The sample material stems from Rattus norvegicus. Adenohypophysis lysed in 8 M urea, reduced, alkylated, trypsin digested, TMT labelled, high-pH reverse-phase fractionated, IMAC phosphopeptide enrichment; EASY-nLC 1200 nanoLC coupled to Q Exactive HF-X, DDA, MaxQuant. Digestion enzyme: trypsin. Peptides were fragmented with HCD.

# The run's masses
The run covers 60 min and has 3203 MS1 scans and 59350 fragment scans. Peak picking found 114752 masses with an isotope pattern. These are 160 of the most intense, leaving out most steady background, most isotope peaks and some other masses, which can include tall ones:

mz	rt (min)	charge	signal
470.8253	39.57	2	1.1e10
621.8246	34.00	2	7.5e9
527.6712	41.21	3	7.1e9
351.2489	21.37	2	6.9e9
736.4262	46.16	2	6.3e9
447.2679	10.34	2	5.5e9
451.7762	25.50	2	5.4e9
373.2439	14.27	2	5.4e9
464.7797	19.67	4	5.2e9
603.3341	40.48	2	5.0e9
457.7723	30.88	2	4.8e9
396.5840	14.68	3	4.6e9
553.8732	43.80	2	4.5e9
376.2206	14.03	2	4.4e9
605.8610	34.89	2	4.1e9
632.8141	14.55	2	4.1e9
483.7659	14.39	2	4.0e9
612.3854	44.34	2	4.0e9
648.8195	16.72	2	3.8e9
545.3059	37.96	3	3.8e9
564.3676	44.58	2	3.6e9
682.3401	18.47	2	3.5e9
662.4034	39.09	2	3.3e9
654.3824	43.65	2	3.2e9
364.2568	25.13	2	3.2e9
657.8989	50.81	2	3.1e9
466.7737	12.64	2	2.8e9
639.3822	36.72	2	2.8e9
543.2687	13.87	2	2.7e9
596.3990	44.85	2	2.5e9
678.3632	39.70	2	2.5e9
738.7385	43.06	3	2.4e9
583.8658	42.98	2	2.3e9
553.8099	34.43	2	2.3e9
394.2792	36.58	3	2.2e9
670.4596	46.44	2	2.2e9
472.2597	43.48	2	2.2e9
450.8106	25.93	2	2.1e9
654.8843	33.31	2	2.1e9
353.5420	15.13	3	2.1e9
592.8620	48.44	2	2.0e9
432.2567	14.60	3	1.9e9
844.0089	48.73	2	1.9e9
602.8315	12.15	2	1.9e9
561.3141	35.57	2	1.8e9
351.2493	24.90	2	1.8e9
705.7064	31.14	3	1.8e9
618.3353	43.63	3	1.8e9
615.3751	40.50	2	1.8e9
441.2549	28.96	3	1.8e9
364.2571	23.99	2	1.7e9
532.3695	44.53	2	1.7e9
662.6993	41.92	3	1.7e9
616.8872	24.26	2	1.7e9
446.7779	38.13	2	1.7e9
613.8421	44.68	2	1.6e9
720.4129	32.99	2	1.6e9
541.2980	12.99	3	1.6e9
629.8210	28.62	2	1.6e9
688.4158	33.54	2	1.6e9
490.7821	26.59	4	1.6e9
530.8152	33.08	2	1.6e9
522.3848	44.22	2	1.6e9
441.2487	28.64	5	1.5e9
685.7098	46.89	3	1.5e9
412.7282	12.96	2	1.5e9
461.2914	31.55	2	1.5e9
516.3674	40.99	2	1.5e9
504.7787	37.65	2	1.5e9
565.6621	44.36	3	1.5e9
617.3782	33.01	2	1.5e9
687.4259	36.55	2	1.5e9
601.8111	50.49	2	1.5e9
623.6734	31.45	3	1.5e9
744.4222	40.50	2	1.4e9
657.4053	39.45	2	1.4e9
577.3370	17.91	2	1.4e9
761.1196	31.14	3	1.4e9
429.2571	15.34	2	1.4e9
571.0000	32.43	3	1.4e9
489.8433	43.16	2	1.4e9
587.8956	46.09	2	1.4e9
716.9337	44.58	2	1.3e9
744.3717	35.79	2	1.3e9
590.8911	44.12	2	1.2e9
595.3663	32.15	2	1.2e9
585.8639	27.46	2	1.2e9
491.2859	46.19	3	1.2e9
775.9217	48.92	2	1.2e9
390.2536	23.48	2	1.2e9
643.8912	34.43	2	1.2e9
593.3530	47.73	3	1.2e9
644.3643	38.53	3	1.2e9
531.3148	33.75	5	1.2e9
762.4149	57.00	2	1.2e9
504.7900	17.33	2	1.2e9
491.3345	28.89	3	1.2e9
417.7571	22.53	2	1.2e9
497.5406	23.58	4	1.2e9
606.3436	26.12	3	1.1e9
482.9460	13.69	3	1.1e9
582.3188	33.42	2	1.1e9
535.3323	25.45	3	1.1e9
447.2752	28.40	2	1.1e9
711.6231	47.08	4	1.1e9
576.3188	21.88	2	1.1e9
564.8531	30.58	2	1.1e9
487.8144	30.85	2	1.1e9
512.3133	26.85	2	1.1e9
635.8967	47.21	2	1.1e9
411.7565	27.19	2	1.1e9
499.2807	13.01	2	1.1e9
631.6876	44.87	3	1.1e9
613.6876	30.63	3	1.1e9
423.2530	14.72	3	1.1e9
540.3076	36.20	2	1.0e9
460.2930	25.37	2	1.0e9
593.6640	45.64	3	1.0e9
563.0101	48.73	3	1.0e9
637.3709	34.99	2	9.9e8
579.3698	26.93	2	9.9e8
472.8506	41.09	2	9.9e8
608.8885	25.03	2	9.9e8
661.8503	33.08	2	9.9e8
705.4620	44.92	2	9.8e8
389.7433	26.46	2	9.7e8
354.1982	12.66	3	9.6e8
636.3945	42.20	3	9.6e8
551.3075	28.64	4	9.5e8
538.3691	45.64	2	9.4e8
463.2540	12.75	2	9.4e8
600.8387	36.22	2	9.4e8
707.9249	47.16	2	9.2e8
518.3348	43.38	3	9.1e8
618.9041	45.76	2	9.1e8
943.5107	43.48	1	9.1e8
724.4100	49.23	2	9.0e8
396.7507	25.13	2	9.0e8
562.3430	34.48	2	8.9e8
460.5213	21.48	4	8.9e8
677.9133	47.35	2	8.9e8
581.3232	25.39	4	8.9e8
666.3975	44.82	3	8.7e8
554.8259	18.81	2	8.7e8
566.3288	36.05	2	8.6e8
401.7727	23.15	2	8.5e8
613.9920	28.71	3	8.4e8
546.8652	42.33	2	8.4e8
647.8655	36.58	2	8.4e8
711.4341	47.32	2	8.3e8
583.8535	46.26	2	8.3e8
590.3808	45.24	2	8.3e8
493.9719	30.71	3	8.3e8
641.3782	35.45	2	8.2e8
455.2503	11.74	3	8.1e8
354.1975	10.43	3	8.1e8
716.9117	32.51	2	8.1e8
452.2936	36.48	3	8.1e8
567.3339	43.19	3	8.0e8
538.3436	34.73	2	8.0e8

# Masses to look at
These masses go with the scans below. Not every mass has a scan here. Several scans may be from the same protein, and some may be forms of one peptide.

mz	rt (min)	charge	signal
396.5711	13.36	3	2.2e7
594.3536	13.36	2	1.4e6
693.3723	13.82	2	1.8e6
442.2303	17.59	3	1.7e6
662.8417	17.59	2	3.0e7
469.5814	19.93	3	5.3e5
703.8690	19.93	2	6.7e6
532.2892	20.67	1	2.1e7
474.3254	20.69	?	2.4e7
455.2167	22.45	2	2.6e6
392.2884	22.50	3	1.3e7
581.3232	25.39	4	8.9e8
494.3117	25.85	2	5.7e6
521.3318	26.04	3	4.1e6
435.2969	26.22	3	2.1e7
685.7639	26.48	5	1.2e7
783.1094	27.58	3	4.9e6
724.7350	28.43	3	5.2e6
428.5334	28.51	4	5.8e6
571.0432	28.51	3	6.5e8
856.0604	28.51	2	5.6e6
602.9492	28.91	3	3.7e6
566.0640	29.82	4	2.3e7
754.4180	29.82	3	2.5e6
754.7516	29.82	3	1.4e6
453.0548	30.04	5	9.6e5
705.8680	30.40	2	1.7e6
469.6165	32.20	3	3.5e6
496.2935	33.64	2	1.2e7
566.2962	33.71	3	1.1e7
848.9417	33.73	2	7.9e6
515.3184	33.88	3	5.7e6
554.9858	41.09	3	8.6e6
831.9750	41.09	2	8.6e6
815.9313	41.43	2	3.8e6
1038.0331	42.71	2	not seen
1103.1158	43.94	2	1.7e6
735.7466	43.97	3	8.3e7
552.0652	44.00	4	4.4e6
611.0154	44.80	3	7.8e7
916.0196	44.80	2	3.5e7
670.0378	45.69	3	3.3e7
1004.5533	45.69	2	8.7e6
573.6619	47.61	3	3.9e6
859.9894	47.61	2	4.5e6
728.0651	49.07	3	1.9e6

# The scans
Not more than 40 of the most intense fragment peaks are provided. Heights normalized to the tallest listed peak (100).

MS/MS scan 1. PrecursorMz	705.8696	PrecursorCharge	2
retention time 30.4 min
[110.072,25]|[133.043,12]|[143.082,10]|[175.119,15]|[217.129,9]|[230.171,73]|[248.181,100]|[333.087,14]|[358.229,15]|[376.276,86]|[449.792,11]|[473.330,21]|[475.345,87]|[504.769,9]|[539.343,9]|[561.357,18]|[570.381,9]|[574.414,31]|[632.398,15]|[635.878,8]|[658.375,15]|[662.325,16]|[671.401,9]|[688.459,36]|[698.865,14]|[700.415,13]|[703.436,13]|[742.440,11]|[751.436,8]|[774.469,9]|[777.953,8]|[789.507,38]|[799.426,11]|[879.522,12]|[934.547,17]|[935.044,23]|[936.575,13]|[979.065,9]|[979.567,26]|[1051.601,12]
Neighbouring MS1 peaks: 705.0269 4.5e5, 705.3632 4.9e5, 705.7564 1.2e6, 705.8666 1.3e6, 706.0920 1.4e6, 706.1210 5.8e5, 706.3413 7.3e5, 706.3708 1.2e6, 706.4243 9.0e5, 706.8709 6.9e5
Peak labels: y1 376.28, y2 475.35, y3 574.41, y4 688.46, y5 789.51, y6 936.58, y7 1051.60, b2 143.08, GC(cam)D internal 333.09, immonium C(cam) 133.04, tag ion 230.17
Leading candidate: AAGC(cam)DFTNVVK(tmt) [99%]

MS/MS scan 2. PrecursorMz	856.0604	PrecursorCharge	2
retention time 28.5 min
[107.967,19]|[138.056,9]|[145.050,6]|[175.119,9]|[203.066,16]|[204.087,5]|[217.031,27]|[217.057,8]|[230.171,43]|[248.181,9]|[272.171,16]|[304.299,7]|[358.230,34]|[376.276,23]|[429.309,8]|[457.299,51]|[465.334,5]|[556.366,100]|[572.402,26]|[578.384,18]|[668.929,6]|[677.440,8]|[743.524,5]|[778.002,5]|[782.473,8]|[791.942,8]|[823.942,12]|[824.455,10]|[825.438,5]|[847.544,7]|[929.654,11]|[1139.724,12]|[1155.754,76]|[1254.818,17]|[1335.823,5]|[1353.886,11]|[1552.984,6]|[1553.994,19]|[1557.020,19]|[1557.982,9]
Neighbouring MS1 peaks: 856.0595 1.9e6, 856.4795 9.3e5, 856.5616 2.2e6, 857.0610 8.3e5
Peak labels: y1 376.28, y3 572.40, y4 929.65, y4 2+ 465.33, y6 1155.75, y6 2+ 578.38, y7 1254.82, y8 1353.89, y8 2+ 677.44, b1 358.23, b2 457.30, b3 556.37, b5 782.47, b6 1139.72, b8 1335.82, y8-NH3 2+ 668.93, a2 429.31, p-NH3 2+ 847.54, tag ion 230.17
Leading candidate: (tmt)-QVVPEK(tmt)PVK(tmt) [99%]

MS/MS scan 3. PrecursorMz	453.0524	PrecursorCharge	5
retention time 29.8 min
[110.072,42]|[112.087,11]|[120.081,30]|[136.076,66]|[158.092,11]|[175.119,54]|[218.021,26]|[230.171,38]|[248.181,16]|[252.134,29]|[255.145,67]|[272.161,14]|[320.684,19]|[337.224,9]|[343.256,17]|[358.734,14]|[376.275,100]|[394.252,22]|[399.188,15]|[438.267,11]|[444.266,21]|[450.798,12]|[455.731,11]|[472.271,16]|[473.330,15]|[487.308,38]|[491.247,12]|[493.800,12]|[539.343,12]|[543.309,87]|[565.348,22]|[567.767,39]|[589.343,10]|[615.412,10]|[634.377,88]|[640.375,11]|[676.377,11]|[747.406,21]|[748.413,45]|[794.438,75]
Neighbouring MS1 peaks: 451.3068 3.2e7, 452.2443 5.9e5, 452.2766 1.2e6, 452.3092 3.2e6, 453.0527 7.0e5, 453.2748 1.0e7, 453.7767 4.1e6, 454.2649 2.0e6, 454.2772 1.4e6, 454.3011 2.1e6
Peak labels: y1 376.28, y2 473.33, y4 2+ 358.73, y5 2+ 394.25, y6 2+ 450.80, b7 2+ 567.77, LAS internal 272.16, immonium R-NH3 112.09, immonium Y 136.08, tag ion 230.17
Leading candidate: (tmt)-YRDPEEDLNLASRPK(tmt) [90%]

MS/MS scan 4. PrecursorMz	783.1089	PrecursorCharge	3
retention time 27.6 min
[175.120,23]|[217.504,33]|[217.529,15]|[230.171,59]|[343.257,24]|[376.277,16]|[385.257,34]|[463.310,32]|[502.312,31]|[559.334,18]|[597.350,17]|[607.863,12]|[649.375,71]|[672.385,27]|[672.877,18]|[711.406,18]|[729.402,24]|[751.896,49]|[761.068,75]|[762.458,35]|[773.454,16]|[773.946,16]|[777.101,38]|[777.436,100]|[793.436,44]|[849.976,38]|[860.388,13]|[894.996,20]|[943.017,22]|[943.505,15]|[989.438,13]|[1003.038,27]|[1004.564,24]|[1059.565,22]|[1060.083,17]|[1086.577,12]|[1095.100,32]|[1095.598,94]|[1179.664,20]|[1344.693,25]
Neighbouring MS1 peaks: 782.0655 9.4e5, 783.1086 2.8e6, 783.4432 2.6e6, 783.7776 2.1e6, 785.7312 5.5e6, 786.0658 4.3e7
Peak labels: y1 376.28, y2 463.31, y4 649.38, y5 762.46, y7 1004.56, y10 1344.69, y12 2+ 895.00, y14 2+ 1003.04, b1 343.26, b3 559.33, b5 2+ 502.31, b7 2+ 607.86, b8 2+ 672.39, b9 2+ 729.40, b10 2+ 793.44, b11 2+ 849.98, b13 2+ 943.02, p-H2O 3+ 777.10, p-NH3 3+ 777.44, tag ion 230.17
Leading candidate: (tmt)-LSESK(tmt)PNENQLGESK(tmt) [99%]

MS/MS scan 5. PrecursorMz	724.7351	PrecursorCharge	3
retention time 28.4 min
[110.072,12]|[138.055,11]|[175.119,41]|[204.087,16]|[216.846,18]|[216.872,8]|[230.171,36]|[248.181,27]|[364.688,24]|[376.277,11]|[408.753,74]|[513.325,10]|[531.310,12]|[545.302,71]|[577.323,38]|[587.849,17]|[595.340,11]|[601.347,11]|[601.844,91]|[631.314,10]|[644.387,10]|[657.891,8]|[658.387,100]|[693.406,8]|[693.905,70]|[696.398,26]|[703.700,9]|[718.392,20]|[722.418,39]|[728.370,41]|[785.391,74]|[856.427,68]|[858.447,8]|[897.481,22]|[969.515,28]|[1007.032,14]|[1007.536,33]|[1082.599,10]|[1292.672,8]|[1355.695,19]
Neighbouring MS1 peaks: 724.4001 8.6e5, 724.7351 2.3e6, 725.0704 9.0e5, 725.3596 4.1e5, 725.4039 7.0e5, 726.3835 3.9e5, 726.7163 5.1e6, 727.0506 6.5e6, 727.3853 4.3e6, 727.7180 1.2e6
Peak labels: y1 175.12, y7 631.31, y8 728.37, y8 2+ 364.69, y9 785.39, y10 856.43, y11 969.52, y12 1082.60, y15 1355.70, b4 2+ 408.75, b7 2+ 545.30, b8 2+ 601.84, b9 2+ 658.39, b10 2+ 693.91, b11 2+ 722.42, p-H2O 3+ 718.39, tag ion 230.17
Leading candidate: (tmt)-GK(tmt)GDGSELLAGPGGAAAER as its M+1 isotope [90%]

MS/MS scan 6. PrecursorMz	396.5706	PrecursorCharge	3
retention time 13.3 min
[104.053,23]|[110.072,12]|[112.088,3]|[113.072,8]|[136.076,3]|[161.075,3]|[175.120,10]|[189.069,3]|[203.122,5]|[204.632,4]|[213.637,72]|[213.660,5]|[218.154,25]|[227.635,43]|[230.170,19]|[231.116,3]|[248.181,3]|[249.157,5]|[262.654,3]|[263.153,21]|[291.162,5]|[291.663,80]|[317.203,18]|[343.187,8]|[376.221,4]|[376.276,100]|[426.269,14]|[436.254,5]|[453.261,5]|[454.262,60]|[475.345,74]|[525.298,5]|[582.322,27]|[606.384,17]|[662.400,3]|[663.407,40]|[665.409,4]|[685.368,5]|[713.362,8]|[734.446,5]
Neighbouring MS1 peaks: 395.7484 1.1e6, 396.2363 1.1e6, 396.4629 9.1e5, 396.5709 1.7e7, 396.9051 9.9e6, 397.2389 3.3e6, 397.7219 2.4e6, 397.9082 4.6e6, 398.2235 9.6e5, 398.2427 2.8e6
Peak labels: y1 376.28, y2 475.35, y3 606.38, y4 663.41, y5 734.45, y6 2+ 436.25, b1 317.20, b2 454.26, b2 2+ 227.64, b3 525.30, b3 2+ 263.15, b4 582.32, b4 2+ 291.66, b5 713.36, a2 426.27, a5 685.37, GM-CO internal 161.08, GM internal 189.07, MV-CO internal 203.12, MV internal 231.12, immonium M 104.05, immonium H 110.07, tag ion 230.17
Leading candidate: (tmt)-SHAGMVK(tmt) [99%]

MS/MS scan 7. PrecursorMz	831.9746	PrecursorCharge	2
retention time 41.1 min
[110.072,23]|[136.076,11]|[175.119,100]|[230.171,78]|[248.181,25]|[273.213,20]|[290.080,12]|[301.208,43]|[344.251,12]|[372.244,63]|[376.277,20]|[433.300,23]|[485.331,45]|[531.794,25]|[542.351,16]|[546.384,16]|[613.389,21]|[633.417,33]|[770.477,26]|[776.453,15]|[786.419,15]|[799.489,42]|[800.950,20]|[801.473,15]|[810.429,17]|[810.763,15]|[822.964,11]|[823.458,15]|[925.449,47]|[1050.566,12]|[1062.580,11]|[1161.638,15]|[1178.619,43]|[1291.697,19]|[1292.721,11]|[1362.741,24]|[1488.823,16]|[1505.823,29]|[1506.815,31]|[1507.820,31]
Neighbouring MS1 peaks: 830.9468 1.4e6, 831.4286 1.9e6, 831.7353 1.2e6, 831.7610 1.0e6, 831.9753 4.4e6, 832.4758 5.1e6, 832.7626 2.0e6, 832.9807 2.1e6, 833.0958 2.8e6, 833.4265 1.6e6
Peak labels: y1 175.12, y9 1050.57, y11 1178.62, y12 1291.70, y13 1362.74, b1 301.21, b2 372.24, b3 485.33, b4 542.35, b5 613.39, b6 776.45, b9 1062.58, b13 1488.82, a1 273.21, a2 344.25, p-H2O 2+ 822.96, p-NH3 2+ 823.46, immonium Y 136.08, tag ion 230.17
Leading candidate: (tmt)-AAIGAYSQAVLVDR [99%]

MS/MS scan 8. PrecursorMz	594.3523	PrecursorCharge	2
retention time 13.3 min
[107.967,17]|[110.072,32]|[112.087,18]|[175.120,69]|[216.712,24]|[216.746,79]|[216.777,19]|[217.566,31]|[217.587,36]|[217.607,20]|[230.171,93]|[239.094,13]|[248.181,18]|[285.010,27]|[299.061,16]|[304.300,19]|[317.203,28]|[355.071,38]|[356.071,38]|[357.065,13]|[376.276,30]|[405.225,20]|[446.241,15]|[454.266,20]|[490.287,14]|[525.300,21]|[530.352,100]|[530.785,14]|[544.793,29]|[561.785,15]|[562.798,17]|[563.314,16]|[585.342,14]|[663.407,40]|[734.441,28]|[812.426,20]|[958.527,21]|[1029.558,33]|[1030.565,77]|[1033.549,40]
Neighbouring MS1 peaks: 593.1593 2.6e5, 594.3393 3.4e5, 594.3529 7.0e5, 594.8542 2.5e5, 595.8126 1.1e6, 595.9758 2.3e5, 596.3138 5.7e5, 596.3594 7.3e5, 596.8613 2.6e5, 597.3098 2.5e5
Same neutral mass as scan 6, at another charge and at about the same time. The peaks in common include that scan's b1, b2, b3, y1, y4 and y5.
Peak labels: y1 376.28, y4 663.41, y5 734.44, b1 317.20, b2 454.27, b3 525.30, b6 812.43, p-H2O 2+ 585.34, immonium H 110.07, tag ion 230.17
Leading candidate: (tmt)-SHAGMVK(tmt) [95%]

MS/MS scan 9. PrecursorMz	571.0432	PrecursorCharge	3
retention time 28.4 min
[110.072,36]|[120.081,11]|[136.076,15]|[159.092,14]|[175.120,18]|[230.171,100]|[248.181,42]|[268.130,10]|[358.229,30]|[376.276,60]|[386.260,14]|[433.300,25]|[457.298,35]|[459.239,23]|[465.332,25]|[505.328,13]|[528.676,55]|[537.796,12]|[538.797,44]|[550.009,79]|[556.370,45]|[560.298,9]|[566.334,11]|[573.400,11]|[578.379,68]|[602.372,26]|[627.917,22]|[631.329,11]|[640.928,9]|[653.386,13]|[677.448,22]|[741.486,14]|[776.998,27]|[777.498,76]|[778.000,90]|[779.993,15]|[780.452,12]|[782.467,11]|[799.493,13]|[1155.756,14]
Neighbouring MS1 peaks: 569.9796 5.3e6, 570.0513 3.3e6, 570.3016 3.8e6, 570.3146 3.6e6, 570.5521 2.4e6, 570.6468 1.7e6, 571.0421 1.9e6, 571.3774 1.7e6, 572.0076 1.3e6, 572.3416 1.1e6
The same neutral mass as scan 2, in a different charge state and at about the same time. Shared peaks include that scan's b2, b3, b5, y1, y4 2+, y6, y6 2+ and y8 2+.
Peak labels: y1 376.28, y4 2+ 465.33, y6 1155.76, y6 2+ 578.38, y7 2+ 627.92, y8 2+ 677.45, b1 358.23, b2 457.30, b3 556.37, b5 782.47, tag ion 230.17
Leading candidate: (tmt)-QVVPEK(tmt)PVK(tmt) [99%]

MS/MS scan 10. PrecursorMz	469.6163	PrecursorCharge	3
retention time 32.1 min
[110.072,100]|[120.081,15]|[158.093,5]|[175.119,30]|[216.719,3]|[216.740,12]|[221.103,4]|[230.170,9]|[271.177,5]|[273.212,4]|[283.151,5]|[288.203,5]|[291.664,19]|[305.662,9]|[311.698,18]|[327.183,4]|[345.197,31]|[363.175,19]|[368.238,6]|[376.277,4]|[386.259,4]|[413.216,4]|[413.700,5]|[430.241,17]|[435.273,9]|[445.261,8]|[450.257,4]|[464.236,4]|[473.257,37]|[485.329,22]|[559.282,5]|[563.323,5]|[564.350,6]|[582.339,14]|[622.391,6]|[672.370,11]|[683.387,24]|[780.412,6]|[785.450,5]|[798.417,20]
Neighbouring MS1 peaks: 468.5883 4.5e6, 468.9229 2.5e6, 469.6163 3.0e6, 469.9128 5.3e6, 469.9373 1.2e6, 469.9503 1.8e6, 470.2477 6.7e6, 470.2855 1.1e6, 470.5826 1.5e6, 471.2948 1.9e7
Peak labels: y1 175.12, y4 430.24, y5 559.28, y6 672.37, y7 785.45, b2 386.26, b3 485.33, b4 622.39, b4 2+ 311.70, b5 2+ 368.24, y1-NH3 158.09, y4-NH3 413.22, immonium H 110.07, tag ion 230.17
Leading candidate: (tmt)-VGVHLLEPGTR [99%]
Likely co-fragmented peptide: (tmt)-DQHDTFFLR, 3+, precursor 469.91. Ions: y2 288.20, y3 435.27, b2 473.26, y4 582.34, y5 683.39, y6 798.42

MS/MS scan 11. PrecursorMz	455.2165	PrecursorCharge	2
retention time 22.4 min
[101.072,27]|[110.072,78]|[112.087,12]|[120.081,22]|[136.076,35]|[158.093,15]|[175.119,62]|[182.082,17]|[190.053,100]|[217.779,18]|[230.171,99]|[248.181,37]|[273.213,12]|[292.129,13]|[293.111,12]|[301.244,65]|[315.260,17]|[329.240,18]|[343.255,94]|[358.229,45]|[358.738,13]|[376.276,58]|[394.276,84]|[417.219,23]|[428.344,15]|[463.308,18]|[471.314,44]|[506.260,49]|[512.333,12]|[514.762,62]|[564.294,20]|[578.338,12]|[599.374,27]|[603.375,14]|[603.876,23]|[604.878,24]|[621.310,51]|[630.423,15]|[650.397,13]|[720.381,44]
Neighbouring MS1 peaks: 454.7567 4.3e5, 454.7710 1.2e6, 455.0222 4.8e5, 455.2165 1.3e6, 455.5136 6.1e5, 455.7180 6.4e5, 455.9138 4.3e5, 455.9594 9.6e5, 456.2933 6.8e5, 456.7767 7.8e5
Peak labels: y1 175.12, y4 417.22, y5 564.29, y6 621.31, y7 720.38, b1 190.05, y1-NH3 158.09, immonium R-NH3 112.09, immonium F 120.08
Leading candidate: (ac)-M(ox)VGFGANR [99%]

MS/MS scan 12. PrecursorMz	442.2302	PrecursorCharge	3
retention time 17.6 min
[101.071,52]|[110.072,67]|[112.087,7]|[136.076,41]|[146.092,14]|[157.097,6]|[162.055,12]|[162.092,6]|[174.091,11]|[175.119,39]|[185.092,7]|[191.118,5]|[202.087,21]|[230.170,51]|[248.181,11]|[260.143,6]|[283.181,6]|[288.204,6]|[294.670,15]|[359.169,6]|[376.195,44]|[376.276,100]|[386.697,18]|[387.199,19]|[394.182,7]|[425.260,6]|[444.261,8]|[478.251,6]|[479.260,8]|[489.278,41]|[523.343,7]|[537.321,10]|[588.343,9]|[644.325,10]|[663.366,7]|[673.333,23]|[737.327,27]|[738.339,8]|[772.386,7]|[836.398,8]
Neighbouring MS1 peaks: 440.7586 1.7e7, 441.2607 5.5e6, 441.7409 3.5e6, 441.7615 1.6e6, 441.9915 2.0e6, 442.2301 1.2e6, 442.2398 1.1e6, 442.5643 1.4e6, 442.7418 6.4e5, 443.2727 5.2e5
Peak labels: y1 175.12, y3 376.20, y4 489.28, y5 588.34, b2 478.25, b5 737.33, b6 836.40, y3-NH3 359.17, b5-CH4SO 673.33, immonium R-NH3 112.09, tag ion 230.17
Leading candidate: (tmt)-M(ox)TSGDVLSNR [99%]

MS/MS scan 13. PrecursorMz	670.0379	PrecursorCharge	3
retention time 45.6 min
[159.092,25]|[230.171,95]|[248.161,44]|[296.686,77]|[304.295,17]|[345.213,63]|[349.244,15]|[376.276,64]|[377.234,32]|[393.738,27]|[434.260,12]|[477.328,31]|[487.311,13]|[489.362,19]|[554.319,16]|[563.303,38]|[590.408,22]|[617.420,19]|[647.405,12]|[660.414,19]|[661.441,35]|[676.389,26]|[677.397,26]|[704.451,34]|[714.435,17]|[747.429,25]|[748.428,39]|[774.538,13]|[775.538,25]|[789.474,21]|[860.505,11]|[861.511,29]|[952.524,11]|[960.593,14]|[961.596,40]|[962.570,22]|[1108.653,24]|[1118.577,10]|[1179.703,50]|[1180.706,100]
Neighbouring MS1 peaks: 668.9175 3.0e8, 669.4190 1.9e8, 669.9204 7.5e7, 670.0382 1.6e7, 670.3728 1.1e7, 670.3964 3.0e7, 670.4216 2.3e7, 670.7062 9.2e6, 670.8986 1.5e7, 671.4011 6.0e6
Peak labels: y1 376.28, y2 489.36, y3 617.42, y4 704.45, b3 487.31, b5 714.44, b8 1118.58, immonium W 159.09, tag ion 230.17
Leading candidate: (tmt)-GISLNM(ox)EQWSQLK(tmt) [99%]
Likely co-fragmented peptide: (tmt)-FGELALTK(tmt), 2+, precursor 668.92. Ions: b2 434.26, y2 477.33, b3 563.30, y3 590.41, b4 676.39, b5 747.43, b6 860.51, y7 960.59

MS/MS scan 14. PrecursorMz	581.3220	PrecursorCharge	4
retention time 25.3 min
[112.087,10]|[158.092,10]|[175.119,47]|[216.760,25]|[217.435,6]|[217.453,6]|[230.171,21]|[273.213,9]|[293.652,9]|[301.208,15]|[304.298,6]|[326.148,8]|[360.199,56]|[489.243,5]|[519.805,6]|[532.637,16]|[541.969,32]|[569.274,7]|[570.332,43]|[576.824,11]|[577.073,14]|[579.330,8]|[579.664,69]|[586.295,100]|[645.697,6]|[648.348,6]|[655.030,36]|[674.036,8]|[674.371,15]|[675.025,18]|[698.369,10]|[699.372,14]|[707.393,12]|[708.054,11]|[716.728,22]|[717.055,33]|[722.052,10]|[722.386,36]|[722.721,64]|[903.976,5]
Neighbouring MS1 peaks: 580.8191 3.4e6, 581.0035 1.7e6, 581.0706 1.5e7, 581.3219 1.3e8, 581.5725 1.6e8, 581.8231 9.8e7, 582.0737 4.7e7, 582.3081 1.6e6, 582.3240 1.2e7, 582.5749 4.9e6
Peak labels: none
Leading candidate: not identified

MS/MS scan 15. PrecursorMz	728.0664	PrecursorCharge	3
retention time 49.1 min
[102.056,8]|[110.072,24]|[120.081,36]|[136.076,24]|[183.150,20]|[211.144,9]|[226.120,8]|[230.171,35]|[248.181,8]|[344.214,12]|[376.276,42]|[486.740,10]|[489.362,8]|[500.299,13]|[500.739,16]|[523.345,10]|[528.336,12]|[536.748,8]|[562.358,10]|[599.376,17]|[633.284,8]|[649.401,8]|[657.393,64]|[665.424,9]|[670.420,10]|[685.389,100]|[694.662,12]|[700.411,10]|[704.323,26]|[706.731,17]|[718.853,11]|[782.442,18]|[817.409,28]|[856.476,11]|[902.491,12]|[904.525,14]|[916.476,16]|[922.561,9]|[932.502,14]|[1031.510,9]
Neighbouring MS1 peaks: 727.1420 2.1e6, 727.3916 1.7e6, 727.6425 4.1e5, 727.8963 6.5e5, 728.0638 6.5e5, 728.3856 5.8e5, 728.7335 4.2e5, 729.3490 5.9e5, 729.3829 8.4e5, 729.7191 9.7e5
Peak labels: y1 376.28, y2 523.35, y3 670.42, y5 904.53, b4 700.41, p-CH4SO 3+ 706.73, immonium E 102.06, immonium H 110.07, immonium F 120.08, tag ion 230.17
Leading candidate: (tmt)-DLELVQGFM(ox)PHFFK(tmt) [90%]

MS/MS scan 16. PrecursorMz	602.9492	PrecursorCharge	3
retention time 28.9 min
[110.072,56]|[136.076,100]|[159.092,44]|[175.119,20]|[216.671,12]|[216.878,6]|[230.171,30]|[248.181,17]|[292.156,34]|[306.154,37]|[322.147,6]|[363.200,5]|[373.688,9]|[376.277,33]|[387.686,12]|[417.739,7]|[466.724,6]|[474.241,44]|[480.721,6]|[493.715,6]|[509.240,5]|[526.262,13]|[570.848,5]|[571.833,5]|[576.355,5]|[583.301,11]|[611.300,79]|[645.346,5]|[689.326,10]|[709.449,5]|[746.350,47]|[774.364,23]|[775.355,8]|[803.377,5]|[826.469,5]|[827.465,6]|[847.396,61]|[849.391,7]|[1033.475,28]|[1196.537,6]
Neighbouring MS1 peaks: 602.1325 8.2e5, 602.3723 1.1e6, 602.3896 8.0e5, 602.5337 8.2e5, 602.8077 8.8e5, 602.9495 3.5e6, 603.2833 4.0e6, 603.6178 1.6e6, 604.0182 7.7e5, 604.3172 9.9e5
Peak labels: y1 175.12, y3 363.20, y4 526.26, y5 689.33, y6 746.35, y7 847.40, y8 1033.48, y9 1196.54, b2 474.24, b3 611.30, b3 2+ 306.15, b4 774.36, b4 2+ 387.69, b5 2+ 480.72, y4-NH3 509.24, a3 583.30, immonium H 110.07, immonium Y 136.08, immonium W 159.09, tag ion 230.17
Leading candidate: (tmt)-EDHYWTGYYTSR [99%]

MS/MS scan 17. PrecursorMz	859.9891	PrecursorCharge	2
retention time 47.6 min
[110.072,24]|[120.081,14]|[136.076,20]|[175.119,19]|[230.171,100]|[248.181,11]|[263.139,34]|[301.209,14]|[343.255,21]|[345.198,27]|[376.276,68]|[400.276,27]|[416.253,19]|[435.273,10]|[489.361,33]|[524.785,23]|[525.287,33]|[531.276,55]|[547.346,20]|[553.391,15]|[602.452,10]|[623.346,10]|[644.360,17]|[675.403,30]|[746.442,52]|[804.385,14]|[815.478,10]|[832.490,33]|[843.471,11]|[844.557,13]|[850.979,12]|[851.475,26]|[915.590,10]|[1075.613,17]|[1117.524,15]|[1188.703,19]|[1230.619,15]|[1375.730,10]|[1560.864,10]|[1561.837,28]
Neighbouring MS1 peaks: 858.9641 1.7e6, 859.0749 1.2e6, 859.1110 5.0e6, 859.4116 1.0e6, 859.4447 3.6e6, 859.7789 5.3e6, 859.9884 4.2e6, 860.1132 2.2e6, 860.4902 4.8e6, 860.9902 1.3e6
Peak labels: y1 376.28, y2 489.36, y3 602.45, y6 844.56, y7 915.59, y8 1075.61, y9 1188.70, b1 416.25, b2 531.28, b3 644.36, b4 804.39, b8 1117.52, b9 1230.62, p-H2O 2+ 850.98, p-NH3 2+ 851.48, tag ion 230.17
Leading candidate: (tmt)-WDIC(cam)AGNAILK(tmt) [99%]

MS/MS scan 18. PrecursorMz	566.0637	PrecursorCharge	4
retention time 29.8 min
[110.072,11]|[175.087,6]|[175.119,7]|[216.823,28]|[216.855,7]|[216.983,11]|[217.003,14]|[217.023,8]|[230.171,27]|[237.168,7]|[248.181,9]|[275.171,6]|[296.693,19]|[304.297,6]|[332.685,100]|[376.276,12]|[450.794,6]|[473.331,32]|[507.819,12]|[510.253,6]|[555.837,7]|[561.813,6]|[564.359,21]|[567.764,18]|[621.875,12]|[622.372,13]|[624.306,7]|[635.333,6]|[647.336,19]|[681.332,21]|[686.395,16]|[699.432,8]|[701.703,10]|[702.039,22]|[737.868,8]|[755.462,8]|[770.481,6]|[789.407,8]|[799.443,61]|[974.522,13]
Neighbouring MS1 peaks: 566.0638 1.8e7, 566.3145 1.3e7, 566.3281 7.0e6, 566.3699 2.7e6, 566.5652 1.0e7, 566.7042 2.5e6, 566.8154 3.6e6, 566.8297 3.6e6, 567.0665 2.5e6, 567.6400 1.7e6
Same neutral mass as scan 3, at another charge and at about the same time. Recurring here: that scan's b7 2+, y1, y2 and y6 2+.
Peak labels: y1 376.28, y2 473.33, y2 2+ 237.17, y6 2+ 450.79, y7 2+ 507.82, y8 2+ 564.36, y9 2+ 621.88, y10 2+ 686.40, y12 2+ 799.44, b2 2+ 275.17, b3 2+ 332.69, b6 2+ 510.25, b7 2+ 567.76, b8 2+ 624.31, b9 2+ 681.33, b10 2+ 737.87, y4-NH3 699.43, y5-NH3 770.48, b3-NH3 647.34, p-NH3 4+ 561.81, tag ion 230.17, y9 2+ iso1 622.37
Leading candidate: (tmt)-YRDPEEDLNLASRPK(tmt) [99%]

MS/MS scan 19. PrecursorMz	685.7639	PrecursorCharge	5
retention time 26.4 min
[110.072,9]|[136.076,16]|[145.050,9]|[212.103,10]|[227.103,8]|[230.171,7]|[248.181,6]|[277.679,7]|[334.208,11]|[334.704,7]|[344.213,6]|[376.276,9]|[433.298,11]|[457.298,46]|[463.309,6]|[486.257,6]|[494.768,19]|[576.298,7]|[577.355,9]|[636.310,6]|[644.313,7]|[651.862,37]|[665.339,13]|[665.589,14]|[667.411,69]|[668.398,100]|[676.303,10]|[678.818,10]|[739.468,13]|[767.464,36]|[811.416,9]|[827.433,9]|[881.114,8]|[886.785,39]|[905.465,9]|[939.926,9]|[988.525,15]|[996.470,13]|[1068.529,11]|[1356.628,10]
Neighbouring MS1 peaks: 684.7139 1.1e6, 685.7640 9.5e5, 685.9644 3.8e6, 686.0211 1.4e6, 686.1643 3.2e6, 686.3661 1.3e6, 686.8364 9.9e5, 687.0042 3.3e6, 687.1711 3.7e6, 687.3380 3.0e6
Peak labels: y1 376.28, y2 433.30, y4 667.41, y4 2+ 334.21, y10 2+ 651.86, y18 3+ 811.42, y20 3+ 886.79, b1 344.21, b2 457.30, b4 668.40, b5 767.46, a5 739.47, PN internal 212.10, PE internal 227.10, PSSNHL internal 636.31, immonium H 110.07, tag ion 230.17
Leading candidate: (tmt)-NIPNVPENDANK(tmt)NEDPSSNHLPHGK(tmt) [90%]

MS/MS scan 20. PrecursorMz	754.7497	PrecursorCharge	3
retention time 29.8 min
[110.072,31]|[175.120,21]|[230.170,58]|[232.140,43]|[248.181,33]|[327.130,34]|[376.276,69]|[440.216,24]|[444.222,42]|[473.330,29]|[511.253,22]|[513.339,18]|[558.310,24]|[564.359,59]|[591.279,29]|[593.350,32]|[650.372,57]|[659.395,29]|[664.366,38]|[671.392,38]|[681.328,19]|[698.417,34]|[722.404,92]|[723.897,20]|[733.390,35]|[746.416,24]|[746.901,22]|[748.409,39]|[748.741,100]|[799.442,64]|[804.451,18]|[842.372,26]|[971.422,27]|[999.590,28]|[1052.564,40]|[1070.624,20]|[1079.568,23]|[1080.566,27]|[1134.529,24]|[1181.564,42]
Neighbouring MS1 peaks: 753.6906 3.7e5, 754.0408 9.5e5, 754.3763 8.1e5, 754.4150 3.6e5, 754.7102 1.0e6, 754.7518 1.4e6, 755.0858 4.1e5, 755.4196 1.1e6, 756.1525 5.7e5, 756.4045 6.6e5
Peak labels: y1 376.28, y2 473.33, y8 2+ 564.36, y12 2+ 799.44, b3 664.37, b7 1134.53, b9 2+ 681.33, p-H2O 3+ 748.41, p-NH3 3+ 748.74, tag ion 230.17
Leading candidate: (tmt)-YRDPEEDLNLASRPK(tmt) as its M+1 isotope [65%]; or none of these [35%]

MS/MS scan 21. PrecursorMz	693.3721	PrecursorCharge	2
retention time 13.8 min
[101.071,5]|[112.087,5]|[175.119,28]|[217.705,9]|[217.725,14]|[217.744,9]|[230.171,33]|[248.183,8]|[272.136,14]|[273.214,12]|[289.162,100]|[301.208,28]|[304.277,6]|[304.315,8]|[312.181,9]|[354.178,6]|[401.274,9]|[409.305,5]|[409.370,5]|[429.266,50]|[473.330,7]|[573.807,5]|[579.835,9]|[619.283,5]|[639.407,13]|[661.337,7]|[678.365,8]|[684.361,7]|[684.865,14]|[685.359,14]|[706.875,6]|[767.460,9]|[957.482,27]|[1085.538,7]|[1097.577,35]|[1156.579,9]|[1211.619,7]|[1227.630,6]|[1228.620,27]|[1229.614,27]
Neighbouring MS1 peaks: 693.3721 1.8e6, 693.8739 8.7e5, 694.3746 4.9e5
Peak labels: y1 175.12, y2 289.16, y5 619.28, y8 957.48, y9 1085.54, b1 301.21, b2 429.27, b4 639.41, b5 767.46, b8 1097.58, b9 1211.62, y2-NH3 272.14, a1 273.21, a2 401.27, p-H2O 2+ 684.36, p-NH3 2+ 684.87, immonium Q 101.07, immonium R-NH3 112.09, tag ion 230.17
Leading candidate: (tmt)-AQPLQNTDNR [99%]

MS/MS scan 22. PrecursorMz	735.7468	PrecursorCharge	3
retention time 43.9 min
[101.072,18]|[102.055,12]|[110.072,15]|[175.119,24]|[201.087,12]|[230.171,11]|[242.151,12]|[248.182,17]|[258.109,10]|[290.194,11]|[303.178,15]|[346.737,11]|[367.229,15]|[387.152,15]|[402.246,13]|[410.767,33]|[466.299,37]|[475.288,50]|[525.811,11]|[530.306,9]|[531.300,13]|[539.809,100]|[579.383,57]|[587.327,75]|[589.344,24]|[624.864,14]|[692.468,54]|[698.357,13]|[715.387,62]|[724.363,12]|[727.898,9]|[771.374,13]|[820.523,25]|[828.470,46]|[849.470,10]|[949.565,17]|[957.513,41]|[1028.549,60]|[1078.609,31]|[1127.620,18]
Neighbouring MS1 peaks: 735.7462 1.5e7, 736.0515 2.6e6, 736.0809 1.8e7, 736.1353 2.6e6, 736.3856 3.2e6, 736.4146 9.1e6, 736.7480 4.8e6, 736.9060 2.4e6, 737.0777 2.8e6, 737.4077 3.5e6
Peak labels: y1 175.12, y2 303.18, y3 402.25, y4 530.31, y5 587.33, y6 715.39, y7 828.47, y8 957.51, y9 1028.55, y10 1127.62, b1 367.23, b2 466.30, b3 579.38, b3 2+ 290.19, b4 692.47, b4 2+ 346.74, b5 820.52, b5 2+ 410.77, b6 949.57, b6 2+ 475.29, b7 1078.61, b7 2+ 539.81, b8 2+ 589.34, b9 2+ 624.86, y6-NH3 698.36, b7-NH3 2+ 531.30, AE internal 201.09, LQ internal 242.15, QE internal 258.11, QEE internal 387.15, immonium Q 101.07, immonium E 102.06, immonium H 110.07, tag ion 230.17
Leading candidate: (tmt)-HVLLQEEVAELQGQVQR [99%]

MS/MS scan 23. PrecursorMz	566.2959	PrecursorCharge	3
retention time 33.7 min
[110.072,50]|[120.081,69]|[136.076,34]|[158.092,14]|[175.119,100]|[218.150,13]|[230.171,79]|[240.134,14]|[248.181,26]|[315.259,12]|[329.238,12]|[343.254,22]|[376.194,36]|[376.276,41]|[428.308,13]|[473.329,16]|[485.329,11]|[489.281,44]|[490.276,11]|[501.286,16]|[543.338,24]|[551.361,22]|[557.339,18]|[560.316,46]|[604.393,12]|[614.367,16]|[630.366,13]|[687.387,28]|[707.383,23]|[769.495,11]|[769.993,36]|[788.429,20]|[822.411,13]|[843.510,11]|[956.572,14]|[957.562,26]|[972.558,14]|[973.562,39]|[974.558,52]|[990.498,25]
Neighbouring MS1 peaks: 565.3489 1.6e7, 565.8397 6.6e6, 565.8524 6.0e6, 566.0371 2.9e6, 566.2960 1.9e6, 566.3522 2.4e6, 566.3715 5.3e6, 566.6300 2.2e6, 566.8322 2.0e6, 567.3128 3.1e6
Peak labels: y1 175.12, y3 376.19, y4 489.28, y5 560.32, y6 707.38, y7 822.41, b1 329.24, b2 428.31, b3 543.34, b4 630.37, b5 687.39, b6 788.43, b8 990.50, y1-NH3 158.09, immonium F 120.08, tag ion 230.17
Leading candidate: (tmt)-VVDSGTSDFAISNR [99%]

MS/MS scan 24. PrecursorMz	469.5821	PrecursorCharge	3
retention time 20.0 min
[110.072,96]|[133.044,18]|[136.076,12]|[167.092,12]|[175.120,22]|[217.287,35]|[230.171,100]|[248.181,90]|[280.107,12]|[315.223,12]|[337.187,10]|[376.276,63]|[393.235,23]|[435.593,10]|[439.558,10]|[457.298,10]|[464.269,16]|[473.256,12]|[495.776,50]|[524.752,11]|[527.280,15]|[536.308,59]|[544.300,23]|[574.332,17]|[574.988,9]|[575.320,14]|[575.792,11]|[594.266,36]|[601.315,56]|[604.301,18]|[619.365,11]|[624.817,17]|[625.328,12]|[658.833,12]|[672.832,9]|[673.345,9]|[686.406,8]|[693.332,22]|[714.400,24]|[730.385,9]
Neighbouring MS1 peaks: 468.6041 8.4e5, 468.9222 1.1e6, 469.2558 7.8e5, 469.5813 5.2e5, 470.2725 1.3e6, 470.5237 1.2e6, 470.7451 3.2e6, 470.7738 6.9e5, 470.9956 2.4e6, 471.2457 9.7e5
Peak labels: y1 175.12, y5 594.27, y6 693.33, b2 473.26, b3 544.30, b4 601.32, b5 714.40, a5 686.41, immonium C(cam) 133.04, tag ion 230.17
Leading candidate: (tmt)-NEAGIVSC(cam)TAR [99%]

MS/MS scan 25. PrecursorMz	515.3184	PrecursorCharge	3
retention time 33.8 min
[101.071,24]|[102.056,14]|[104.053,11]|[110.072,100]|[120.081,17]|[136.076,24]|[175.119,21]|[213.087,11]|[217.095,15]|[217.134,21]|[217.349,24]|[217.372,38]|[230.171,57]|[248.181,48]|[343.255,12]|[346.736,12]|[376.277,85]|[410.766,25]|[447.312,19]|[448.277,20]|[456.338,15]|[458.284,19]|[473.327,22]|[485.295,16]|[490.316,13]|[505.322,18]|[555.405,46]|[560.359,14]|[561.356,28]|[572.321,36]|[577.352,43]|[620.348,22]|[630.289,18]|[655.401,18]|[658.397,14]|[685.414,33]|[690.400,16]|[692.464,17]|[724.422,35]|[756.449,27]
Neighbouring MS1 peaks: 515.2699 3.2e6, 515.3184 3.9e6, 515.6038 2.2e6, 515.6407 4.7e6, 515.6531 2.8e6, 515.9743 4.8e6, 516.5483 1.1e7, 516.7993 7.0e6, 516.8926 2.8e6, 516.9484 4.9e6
Peak labels: y1 376.28, y2 490.32, y3 577.35, y4 724.42, b1 343.26, b2 456.34, b3 555.41, b4 692.46, b4 2+ 346.74, b5 2+ 410.77, immonium Q 101.07, immonium H 110.07, immonium F 120.08, tag ion 230.17
Leading candidate: (tmt)-LLVHQFSNK(tmt) [99%]

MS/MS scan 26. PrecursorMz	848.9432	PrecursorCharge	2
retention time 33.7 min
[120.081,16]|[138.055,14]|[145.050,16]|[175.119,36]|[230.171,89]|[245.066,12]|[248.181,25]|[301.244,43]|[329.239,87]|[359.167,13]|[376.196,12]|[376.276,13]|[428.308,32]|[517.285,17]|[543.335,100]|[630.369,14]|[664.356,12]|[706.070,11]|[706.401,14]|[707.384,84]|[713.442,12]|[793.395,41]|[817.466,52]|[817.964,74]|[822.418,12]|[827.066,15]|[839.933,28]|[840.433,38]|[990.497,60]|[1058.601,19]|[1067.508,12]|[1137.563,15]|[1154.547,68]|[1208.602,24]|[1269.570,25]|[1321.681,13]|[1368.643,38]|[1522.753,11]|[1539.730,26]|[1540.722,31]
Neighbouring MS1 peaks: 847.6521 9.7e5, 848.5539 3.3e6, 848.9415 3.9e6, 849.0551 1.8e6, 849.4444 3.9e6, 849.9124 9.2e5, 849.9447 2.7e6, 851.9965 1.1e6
Same neutral mass as scan 23, at another charge and at about the same time. Recurring here: that scan's b2, b3, b4, b8, y1, y3, y6 and y7.
Peak labels: y1 175.12, y3 376.20, y6 707.38, y7 822.42, y10 1067.51, y11 1154.55, y12 1269.57, y13 1368.64, b1 329.24, b2 428.31, b3 543.34, b4 630.37, b8 990.50, b9 1137.56, b10 1208.60, b11 1321.68, b13 1522.75, y3-NH3 359.17, a1 301.24, p-H2O 2+ 839.93, p-NH3 2+ 840.43, immonium F 120.08, tag ion 230.17
Leading candidate: (tmt)-VVDSGTSDFAISNR [99%]

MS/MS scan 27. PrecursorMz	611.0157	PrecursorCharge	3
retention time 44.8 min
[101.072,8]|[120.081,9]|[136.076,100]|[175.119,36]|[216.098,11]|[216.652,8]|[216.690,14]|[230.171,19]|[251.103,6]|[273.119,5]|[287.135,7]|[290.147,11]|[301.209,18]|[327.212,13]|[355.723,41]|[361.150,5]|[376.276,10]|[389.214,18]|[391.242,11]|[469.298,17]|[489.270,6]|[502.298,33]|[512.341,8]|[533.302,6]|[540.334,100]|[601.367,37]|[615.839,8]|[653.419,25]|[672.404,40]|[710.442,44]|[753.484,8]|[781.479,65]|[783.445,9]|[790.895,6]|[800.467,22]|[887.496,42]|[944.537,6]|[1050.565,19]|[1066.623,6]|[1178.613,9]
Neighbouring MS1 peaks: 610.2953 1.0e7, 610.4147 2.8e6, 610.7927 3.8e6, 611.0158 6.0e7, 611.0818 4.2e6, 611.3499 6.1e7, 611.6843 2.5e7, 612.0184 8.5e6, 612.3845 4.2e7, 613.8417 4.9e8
Compared with scan 7, the neutral mass is about 168.09 Da heavier. Recurring here: that scan's b1, y1, y9 and y11. Shifted by that mass: scan 7's b2 to 540.33 (b4 here), b3 to 653.42 (b5 here), b4 to 710.44 (b6 here), b5 to 781.48 (b7 here), b6 to 944.54 (b8 here).
Peak labels: y1 175.12, y2 290.15, y3 389.21, y4 502.30, y5 601.37, y6 672.40, y7 800.47, y8 887.50, y9 1050.57, y11 1178.61, b1 301.21, b3 469.30, b4 540.33, b5 653.42, b6 710.44, b7 781.48, b8 944.54, y2-NH3 273.12, y7-NH3 783.45, a4 512.34, a7 753.48, SQ internal 216.10, YS internal 251.10, SQA internal 287.14, immonium Q 101.07, immonium Y 136.08, tag ion 230.17
Leading candidate: (tmt)-APAAIGAYSQAVLVDR [99%]

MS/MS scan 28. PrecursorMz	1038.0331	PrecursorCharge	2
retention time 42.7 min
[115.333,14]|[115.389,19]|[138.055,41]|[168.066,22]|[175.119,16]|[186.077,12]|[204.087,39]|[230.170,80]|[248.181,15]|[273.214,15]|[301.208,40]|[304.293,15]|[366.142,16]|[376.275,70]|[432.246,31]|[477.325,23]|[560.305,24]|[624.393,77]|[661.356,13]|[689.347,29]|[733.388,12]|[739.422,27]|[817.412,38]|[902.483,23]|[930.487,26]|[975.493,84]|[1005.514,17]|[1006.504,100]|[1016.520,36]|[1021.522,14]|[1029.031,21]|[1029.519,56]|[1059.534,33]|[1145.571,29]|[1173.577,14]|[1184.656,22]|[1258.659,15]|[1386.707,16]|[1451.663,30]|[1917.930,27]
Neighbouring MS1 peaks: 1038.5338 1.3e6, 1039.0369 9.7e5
Peak labels: y1 376.28, y2 477.33, y3 624.39, y4 739.42, y5 902.48, y6 1016.52, y7 1145.57, y8 1258.66, y9 1386.71, b1 301.21, b2 432.25, b3 560.31, b4 689.35, b5 817.41, b6 930.49, b7 1059.53, b8 1173.58, b10 1451.66, a1 273.21, a4 661.36, p-H2O 2+ 1029.03, p-NH3 2+ 1029.52, tag ion 230.17
Leading candidate: (tmt)-AMQEQLENYDFTK(tmt) [99%]

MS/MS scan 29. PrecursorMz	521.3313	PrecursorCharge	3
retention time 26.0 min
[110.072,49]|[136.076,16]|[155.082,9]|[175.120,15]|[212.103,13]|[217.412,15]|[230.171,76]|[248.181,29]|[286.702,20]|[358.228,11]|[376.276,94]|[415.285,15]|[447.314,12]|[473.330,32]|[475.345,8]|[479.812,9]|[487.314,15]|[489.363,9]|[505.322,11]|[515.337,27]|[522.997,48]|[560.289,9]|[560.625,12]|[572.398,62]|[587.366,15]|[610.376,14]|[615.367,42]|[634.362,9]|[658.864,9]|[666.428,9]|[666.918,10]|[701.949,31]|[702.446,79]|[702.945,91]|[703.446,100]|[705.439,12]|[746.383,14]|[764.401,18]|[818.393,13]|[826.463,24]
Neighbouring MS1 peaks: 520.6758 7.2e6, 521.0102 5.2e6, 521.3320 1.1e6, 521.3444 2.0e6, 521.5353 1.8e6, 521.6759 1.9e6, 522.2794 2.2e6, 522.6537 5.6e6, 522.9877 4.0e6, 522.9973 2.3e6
Peak labels: y1 376.28, y2 505.32, y3 634.36, y6 2+ 610.38, b3 2+ 415.29, y2-H2O 487.31, p-H2O 3+ 515.34, tag ion 230.17
Leading candidate: (tmt)-IK(tmt)EVEEK(tmt) [90%]; or (tmt)-LK(tmt)EDIEK(tmt) [10%]

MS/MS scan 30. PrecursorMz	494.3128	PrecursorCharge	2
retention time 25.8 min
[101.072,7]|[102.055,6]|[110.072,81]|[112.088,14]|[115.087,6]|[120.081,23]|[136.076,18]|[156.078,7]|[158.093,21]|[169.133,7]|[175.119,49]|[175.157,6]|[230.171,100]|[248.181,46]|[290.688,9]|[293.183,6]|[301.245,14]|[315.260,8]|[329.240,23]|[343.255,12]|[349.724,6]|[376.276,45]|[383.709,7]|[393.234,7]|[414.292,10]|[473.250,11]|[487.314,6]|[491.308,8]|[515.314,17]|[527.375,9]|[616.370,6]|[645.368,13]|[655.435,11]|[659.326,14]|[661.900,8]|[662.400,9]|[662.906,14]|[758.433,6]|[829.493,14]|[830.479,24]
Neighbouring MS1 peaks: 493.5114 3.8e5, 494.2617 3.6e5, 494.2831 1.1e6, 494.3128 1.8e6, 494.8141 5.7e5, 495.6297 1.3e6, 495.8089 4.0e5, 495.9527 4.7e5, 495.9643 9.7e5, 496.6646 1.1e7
Peak labels: y1 175.12, y6 645.37, b1 343.26, b2 414.29, b3 527.38, b4 655.44, y1-NH3 158.09, a1 315.26, immonium Q 101.07, immonium R-NH3 112.09, tag ion 230.17
Leading candidate: (tmt)-LALQTGR [90%]

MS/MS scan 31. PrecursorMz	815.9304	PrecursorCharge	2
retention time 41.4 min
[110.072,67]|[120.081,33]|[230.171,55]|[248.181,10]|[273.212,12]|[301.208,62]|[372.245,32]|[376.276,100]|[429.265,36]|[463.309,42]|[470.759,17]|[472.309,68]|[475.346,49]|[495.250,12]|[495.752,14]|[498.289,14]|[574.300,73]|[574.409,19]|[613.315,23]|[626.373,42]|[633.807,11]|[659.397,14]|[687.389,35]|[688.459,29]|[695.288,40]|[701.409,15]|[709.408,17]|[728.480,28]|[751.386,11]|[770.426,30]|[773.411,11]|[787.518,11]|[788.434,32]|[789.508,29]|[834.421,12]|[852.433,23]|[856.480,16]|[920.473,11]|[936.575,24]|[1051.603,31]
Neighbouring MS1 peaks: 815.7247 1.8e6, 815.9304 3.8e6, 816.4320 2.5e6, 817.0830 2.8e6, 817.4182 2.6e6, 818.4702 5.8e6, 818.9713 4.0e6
Compared with scan 1, the neutral mass is about 220.12 Da heavier. The peaks in common include scan 1's y1, y2, y3, y4, y5, y6 and y7.
Peak labels: y1 376.28, y2 475.35, y3 574.41, y4 688.46, y5 789.51, y6 936.58, y7 1051.60, b1 301.21, b2 372.25, b3 429.27, b5 695.29, a1 273.21, immonium F 120.08, tag ion 230.17
Leading candidate: (tmt)-AAGC(triox)DFTNVVK(tmt) [90%]

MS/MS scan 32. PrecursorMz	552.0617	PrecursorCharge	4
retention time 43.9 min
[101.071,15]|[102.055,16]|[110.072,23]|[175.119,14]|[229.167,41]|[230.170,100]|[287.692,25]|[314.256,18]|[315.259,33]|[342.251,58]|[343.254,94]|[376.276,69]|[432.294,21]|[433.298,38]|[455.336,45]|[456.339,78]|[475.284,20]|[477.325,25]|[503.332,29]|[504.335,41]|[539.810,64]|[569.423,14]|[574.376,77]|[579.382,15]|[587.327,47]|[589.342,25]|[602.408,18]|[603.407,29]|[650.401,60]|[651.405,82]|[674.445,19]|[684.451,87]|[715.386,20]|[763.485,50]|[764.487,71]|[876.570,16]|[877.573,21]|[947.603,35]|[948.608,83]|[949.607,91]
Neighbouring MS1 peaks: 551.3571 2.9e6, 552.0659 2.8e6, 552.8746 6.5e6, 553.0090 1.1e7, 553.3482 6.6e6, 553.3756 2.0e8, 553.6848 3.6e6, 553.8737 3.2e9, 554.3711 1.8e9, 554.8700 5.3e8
The same neutral mass as scan 22, at another charge and at about the same time. Recurring here: that scan's b3, b6 2+, b7 2+, b8 2+, y1, y5 and y6.
Peak labels: y1 175.12, y5 587.33, y6 715.39, b3 579.38, b6 2+ 475.28, b7 2+ 539.81, b8 2+ 589.34, immonium Q 101.07, immonium E 102.06, immonium H 110.07, tag ion 230.17
Leading candidate: (tmt)-HVLLQEEVAELQGQVQR [90%]

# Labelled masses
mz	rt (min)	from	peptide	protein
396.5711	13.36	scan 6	(tmt)-SHAGMVK(tmt)	Bpnt2
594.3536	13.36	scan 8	(tmt)-SHAGMVK(tmt)	Bpnt2
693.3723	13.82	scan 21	(tmt)-AQPLQNTDNR	Ehd4
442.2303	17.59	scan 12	(tmt)-M(ox)TSGDVLSNR	Bpnt2
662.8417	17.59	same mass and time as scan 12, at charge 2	(tmt)-M(ox)TSGDVLSNR	Bpnt2
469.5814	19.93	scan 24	(tmt)-NEAGIVSC(cam)TAR	Palld
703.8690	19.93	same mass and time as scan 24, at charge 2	(tmt)-NEAGIVSC(cam)TAR	Palld
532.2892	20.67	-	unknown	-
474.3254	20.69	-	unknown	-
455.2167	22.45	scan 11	(ac)-M(ox)VGFGANR	Golm2
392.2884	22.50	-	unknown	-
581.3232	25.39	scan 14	unknown	-
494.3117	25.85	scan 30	(tmt)-LALQTGR	Prr12 (or a close relative)
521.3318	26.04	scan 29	(tmt)-IK(tmt)EVEEK(tmt)	Prr12
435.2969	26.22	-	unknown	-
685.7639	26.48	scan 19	(tmt)-NIPNVPENDANK(tmt)NEDPSSNHLPHGK(tmt)	Golm2
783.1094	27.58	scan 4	(tmt)-LSESK(tmt)PNENQLGESK(tmt)	Nipbl
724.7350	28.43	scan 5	(tmt)-GK(tmt)GDGSELLAGPGGAAAER as its M+1 isotope	Prr12
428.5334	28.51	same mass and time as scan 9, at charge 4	(tmt)-QVVPEK(tmt)PVK(tmt)	Sub1
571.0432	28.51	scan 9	(tmt)-QVVPEK(tmt)PVK(tmt)	Sub1
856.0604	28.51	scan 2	(tmt)-QVVPEK(tmt)PVK(tmt)	Sub1
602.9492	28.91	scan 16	(tmt)-EDHYWTGYYTSR	Man2a2
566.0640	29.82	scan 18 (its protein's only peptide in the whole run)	(tmt)-YRDPEEDLNLASRPK(tmt)	Gprasp2 (rests on one peptide)
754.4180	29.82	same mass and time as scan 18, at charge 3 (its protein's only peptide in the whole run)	(tmt)-YRDPEEDLNLASRPK(tmt)	Gprasp2 (rests on one peptide)
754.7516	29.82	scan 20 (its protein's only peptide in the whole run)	(tmt)-YRDPEEDLNLASRPK(tmt) as its M+1 isotope (uncertain)	Gprasp2, if the peptide is right (rests on one peptide)
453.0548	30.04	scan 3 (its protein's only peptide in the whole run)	(tmt)-YRDPEEDLNLASRPK(tmt)	Gprasp2 (rests on one peptide)
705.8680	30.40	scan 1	AAGC(cam)DFTNVVK(tmt)	Rida
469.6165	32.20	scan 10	(tmt)-VGVHLLEPGTR	Prr12
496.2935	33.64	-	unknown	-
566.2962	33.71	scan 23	(tmt)-VVDSGTSDFAISNR	Man2a2
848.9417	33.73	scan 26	(tmt)-VVDSGTSDFAISNR	Man2a2
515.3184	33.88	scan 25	(tmt)-LLVHQFSNK(tmt)	Nipbl
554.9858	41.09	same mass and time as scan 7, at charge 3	(tmt)-AAIGAYSQAVLVDR	Rida
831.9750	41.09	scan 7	(tmt)-AAIGAYSQAVLVDR	Rida
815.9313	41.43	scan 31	(tmt)-AAGC(triox)DFTNVVK(tmt)	Rida
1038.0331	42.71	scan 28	(tmt)-AMQEQLENYDFTK(tmt)	Ehd4
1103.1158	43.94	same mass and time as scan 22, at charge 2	(tmt)-HVLLQEEVAELQGQVQR	Golm2
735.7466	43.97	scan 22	(tmt)-HVLLQEEVAELQGQVQR	Golm2
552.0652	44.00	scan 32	(tmt)-HVLLQEEVAELQGQVQR	Golm2
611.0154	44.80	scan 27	(tmt)-APAAIGAYSQAVLVDR	Rida
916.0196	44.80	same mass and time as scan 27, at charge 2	(tmt)-APAAIGAYSQAVLVDR	Rida
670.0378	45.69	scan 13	(tmt)-GISLNM(ox)EQWSQLK(tmt)	Sub1
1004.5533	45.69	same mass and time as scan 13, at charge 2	(tmt)-GISLNM(ox)EQWSQLK(tmt)	Sub1
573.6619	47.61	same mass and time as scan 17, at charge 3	(tmt)-WDIC(cam)AGNAILK(tmt)	Bpnt2
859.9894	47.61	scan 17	(tmt)-WDIC(cam)AGNAILK(tmt)	Bpnt2
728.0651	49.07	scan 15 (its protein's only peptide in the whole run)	(tmt)-DLELVQGFM(ox)PHFFK(tmt)	Serpine1 (rests on one peptide)

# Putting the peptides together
- Scans 1, 7, 27 and 31: 3 peptides of 2-iminobutanoate/2-iminopropanoate deaminase (Rida, P52759). These scans cover residues 14-29 and 68-78 of its 137 residues.
- Scans 2, 9 and 13: 2 peptides of Activated RNA polymerase II transcriptional coactivator p15 (Sub1, Q63396). These scans cover residues 30-38 and 102-114 of its 127 residues.
- Scans 4 and 25: 2 peptides of Nipped-B protein (Nipbl, A0A0G2K0J4). These scans cover residues 620-634 and 1585-1593 of its 2798 residues.
- Scans 5, 10, 29 and 30: 4 peptides of Proline rich 12 (Prr12, A0A0G2K5M6). These scans cover residues 614-632, 816-826, 1261-1267 and 1585-1591 of its 2032 residues. 1 of the peptides could also come from a close relative.
- Scans 6, 8, 12 and 17: 3 peptides of Golgi-resident adenosine 3',5'-bisphosphate 3'-phosphatase (Bpnt2, D4AD37). These scans cover residues 104-113, 242-248 and 297-307 of its 356 residues.
- Scans 11, 19, 22 and 32: 3 peptides of Protein GOLM2 (Golm2, D3ZW58). These scans cover residues 1-8, 39-55 and 215-239 of its 435 residues.
- Scans 16, 23 and 26: 2 peptides of Alpha-mannosidase (Man2a2, A0A0G2JWG1). These scans cover residues 500-511 and 755-768 of its 1175 residues.
- Scans 21 and 28: 2 peptides of EH-domain containing 4 (Ehd4, F7F1H3). These scans cover residues 262-271 and 361-373 of its 541 residues.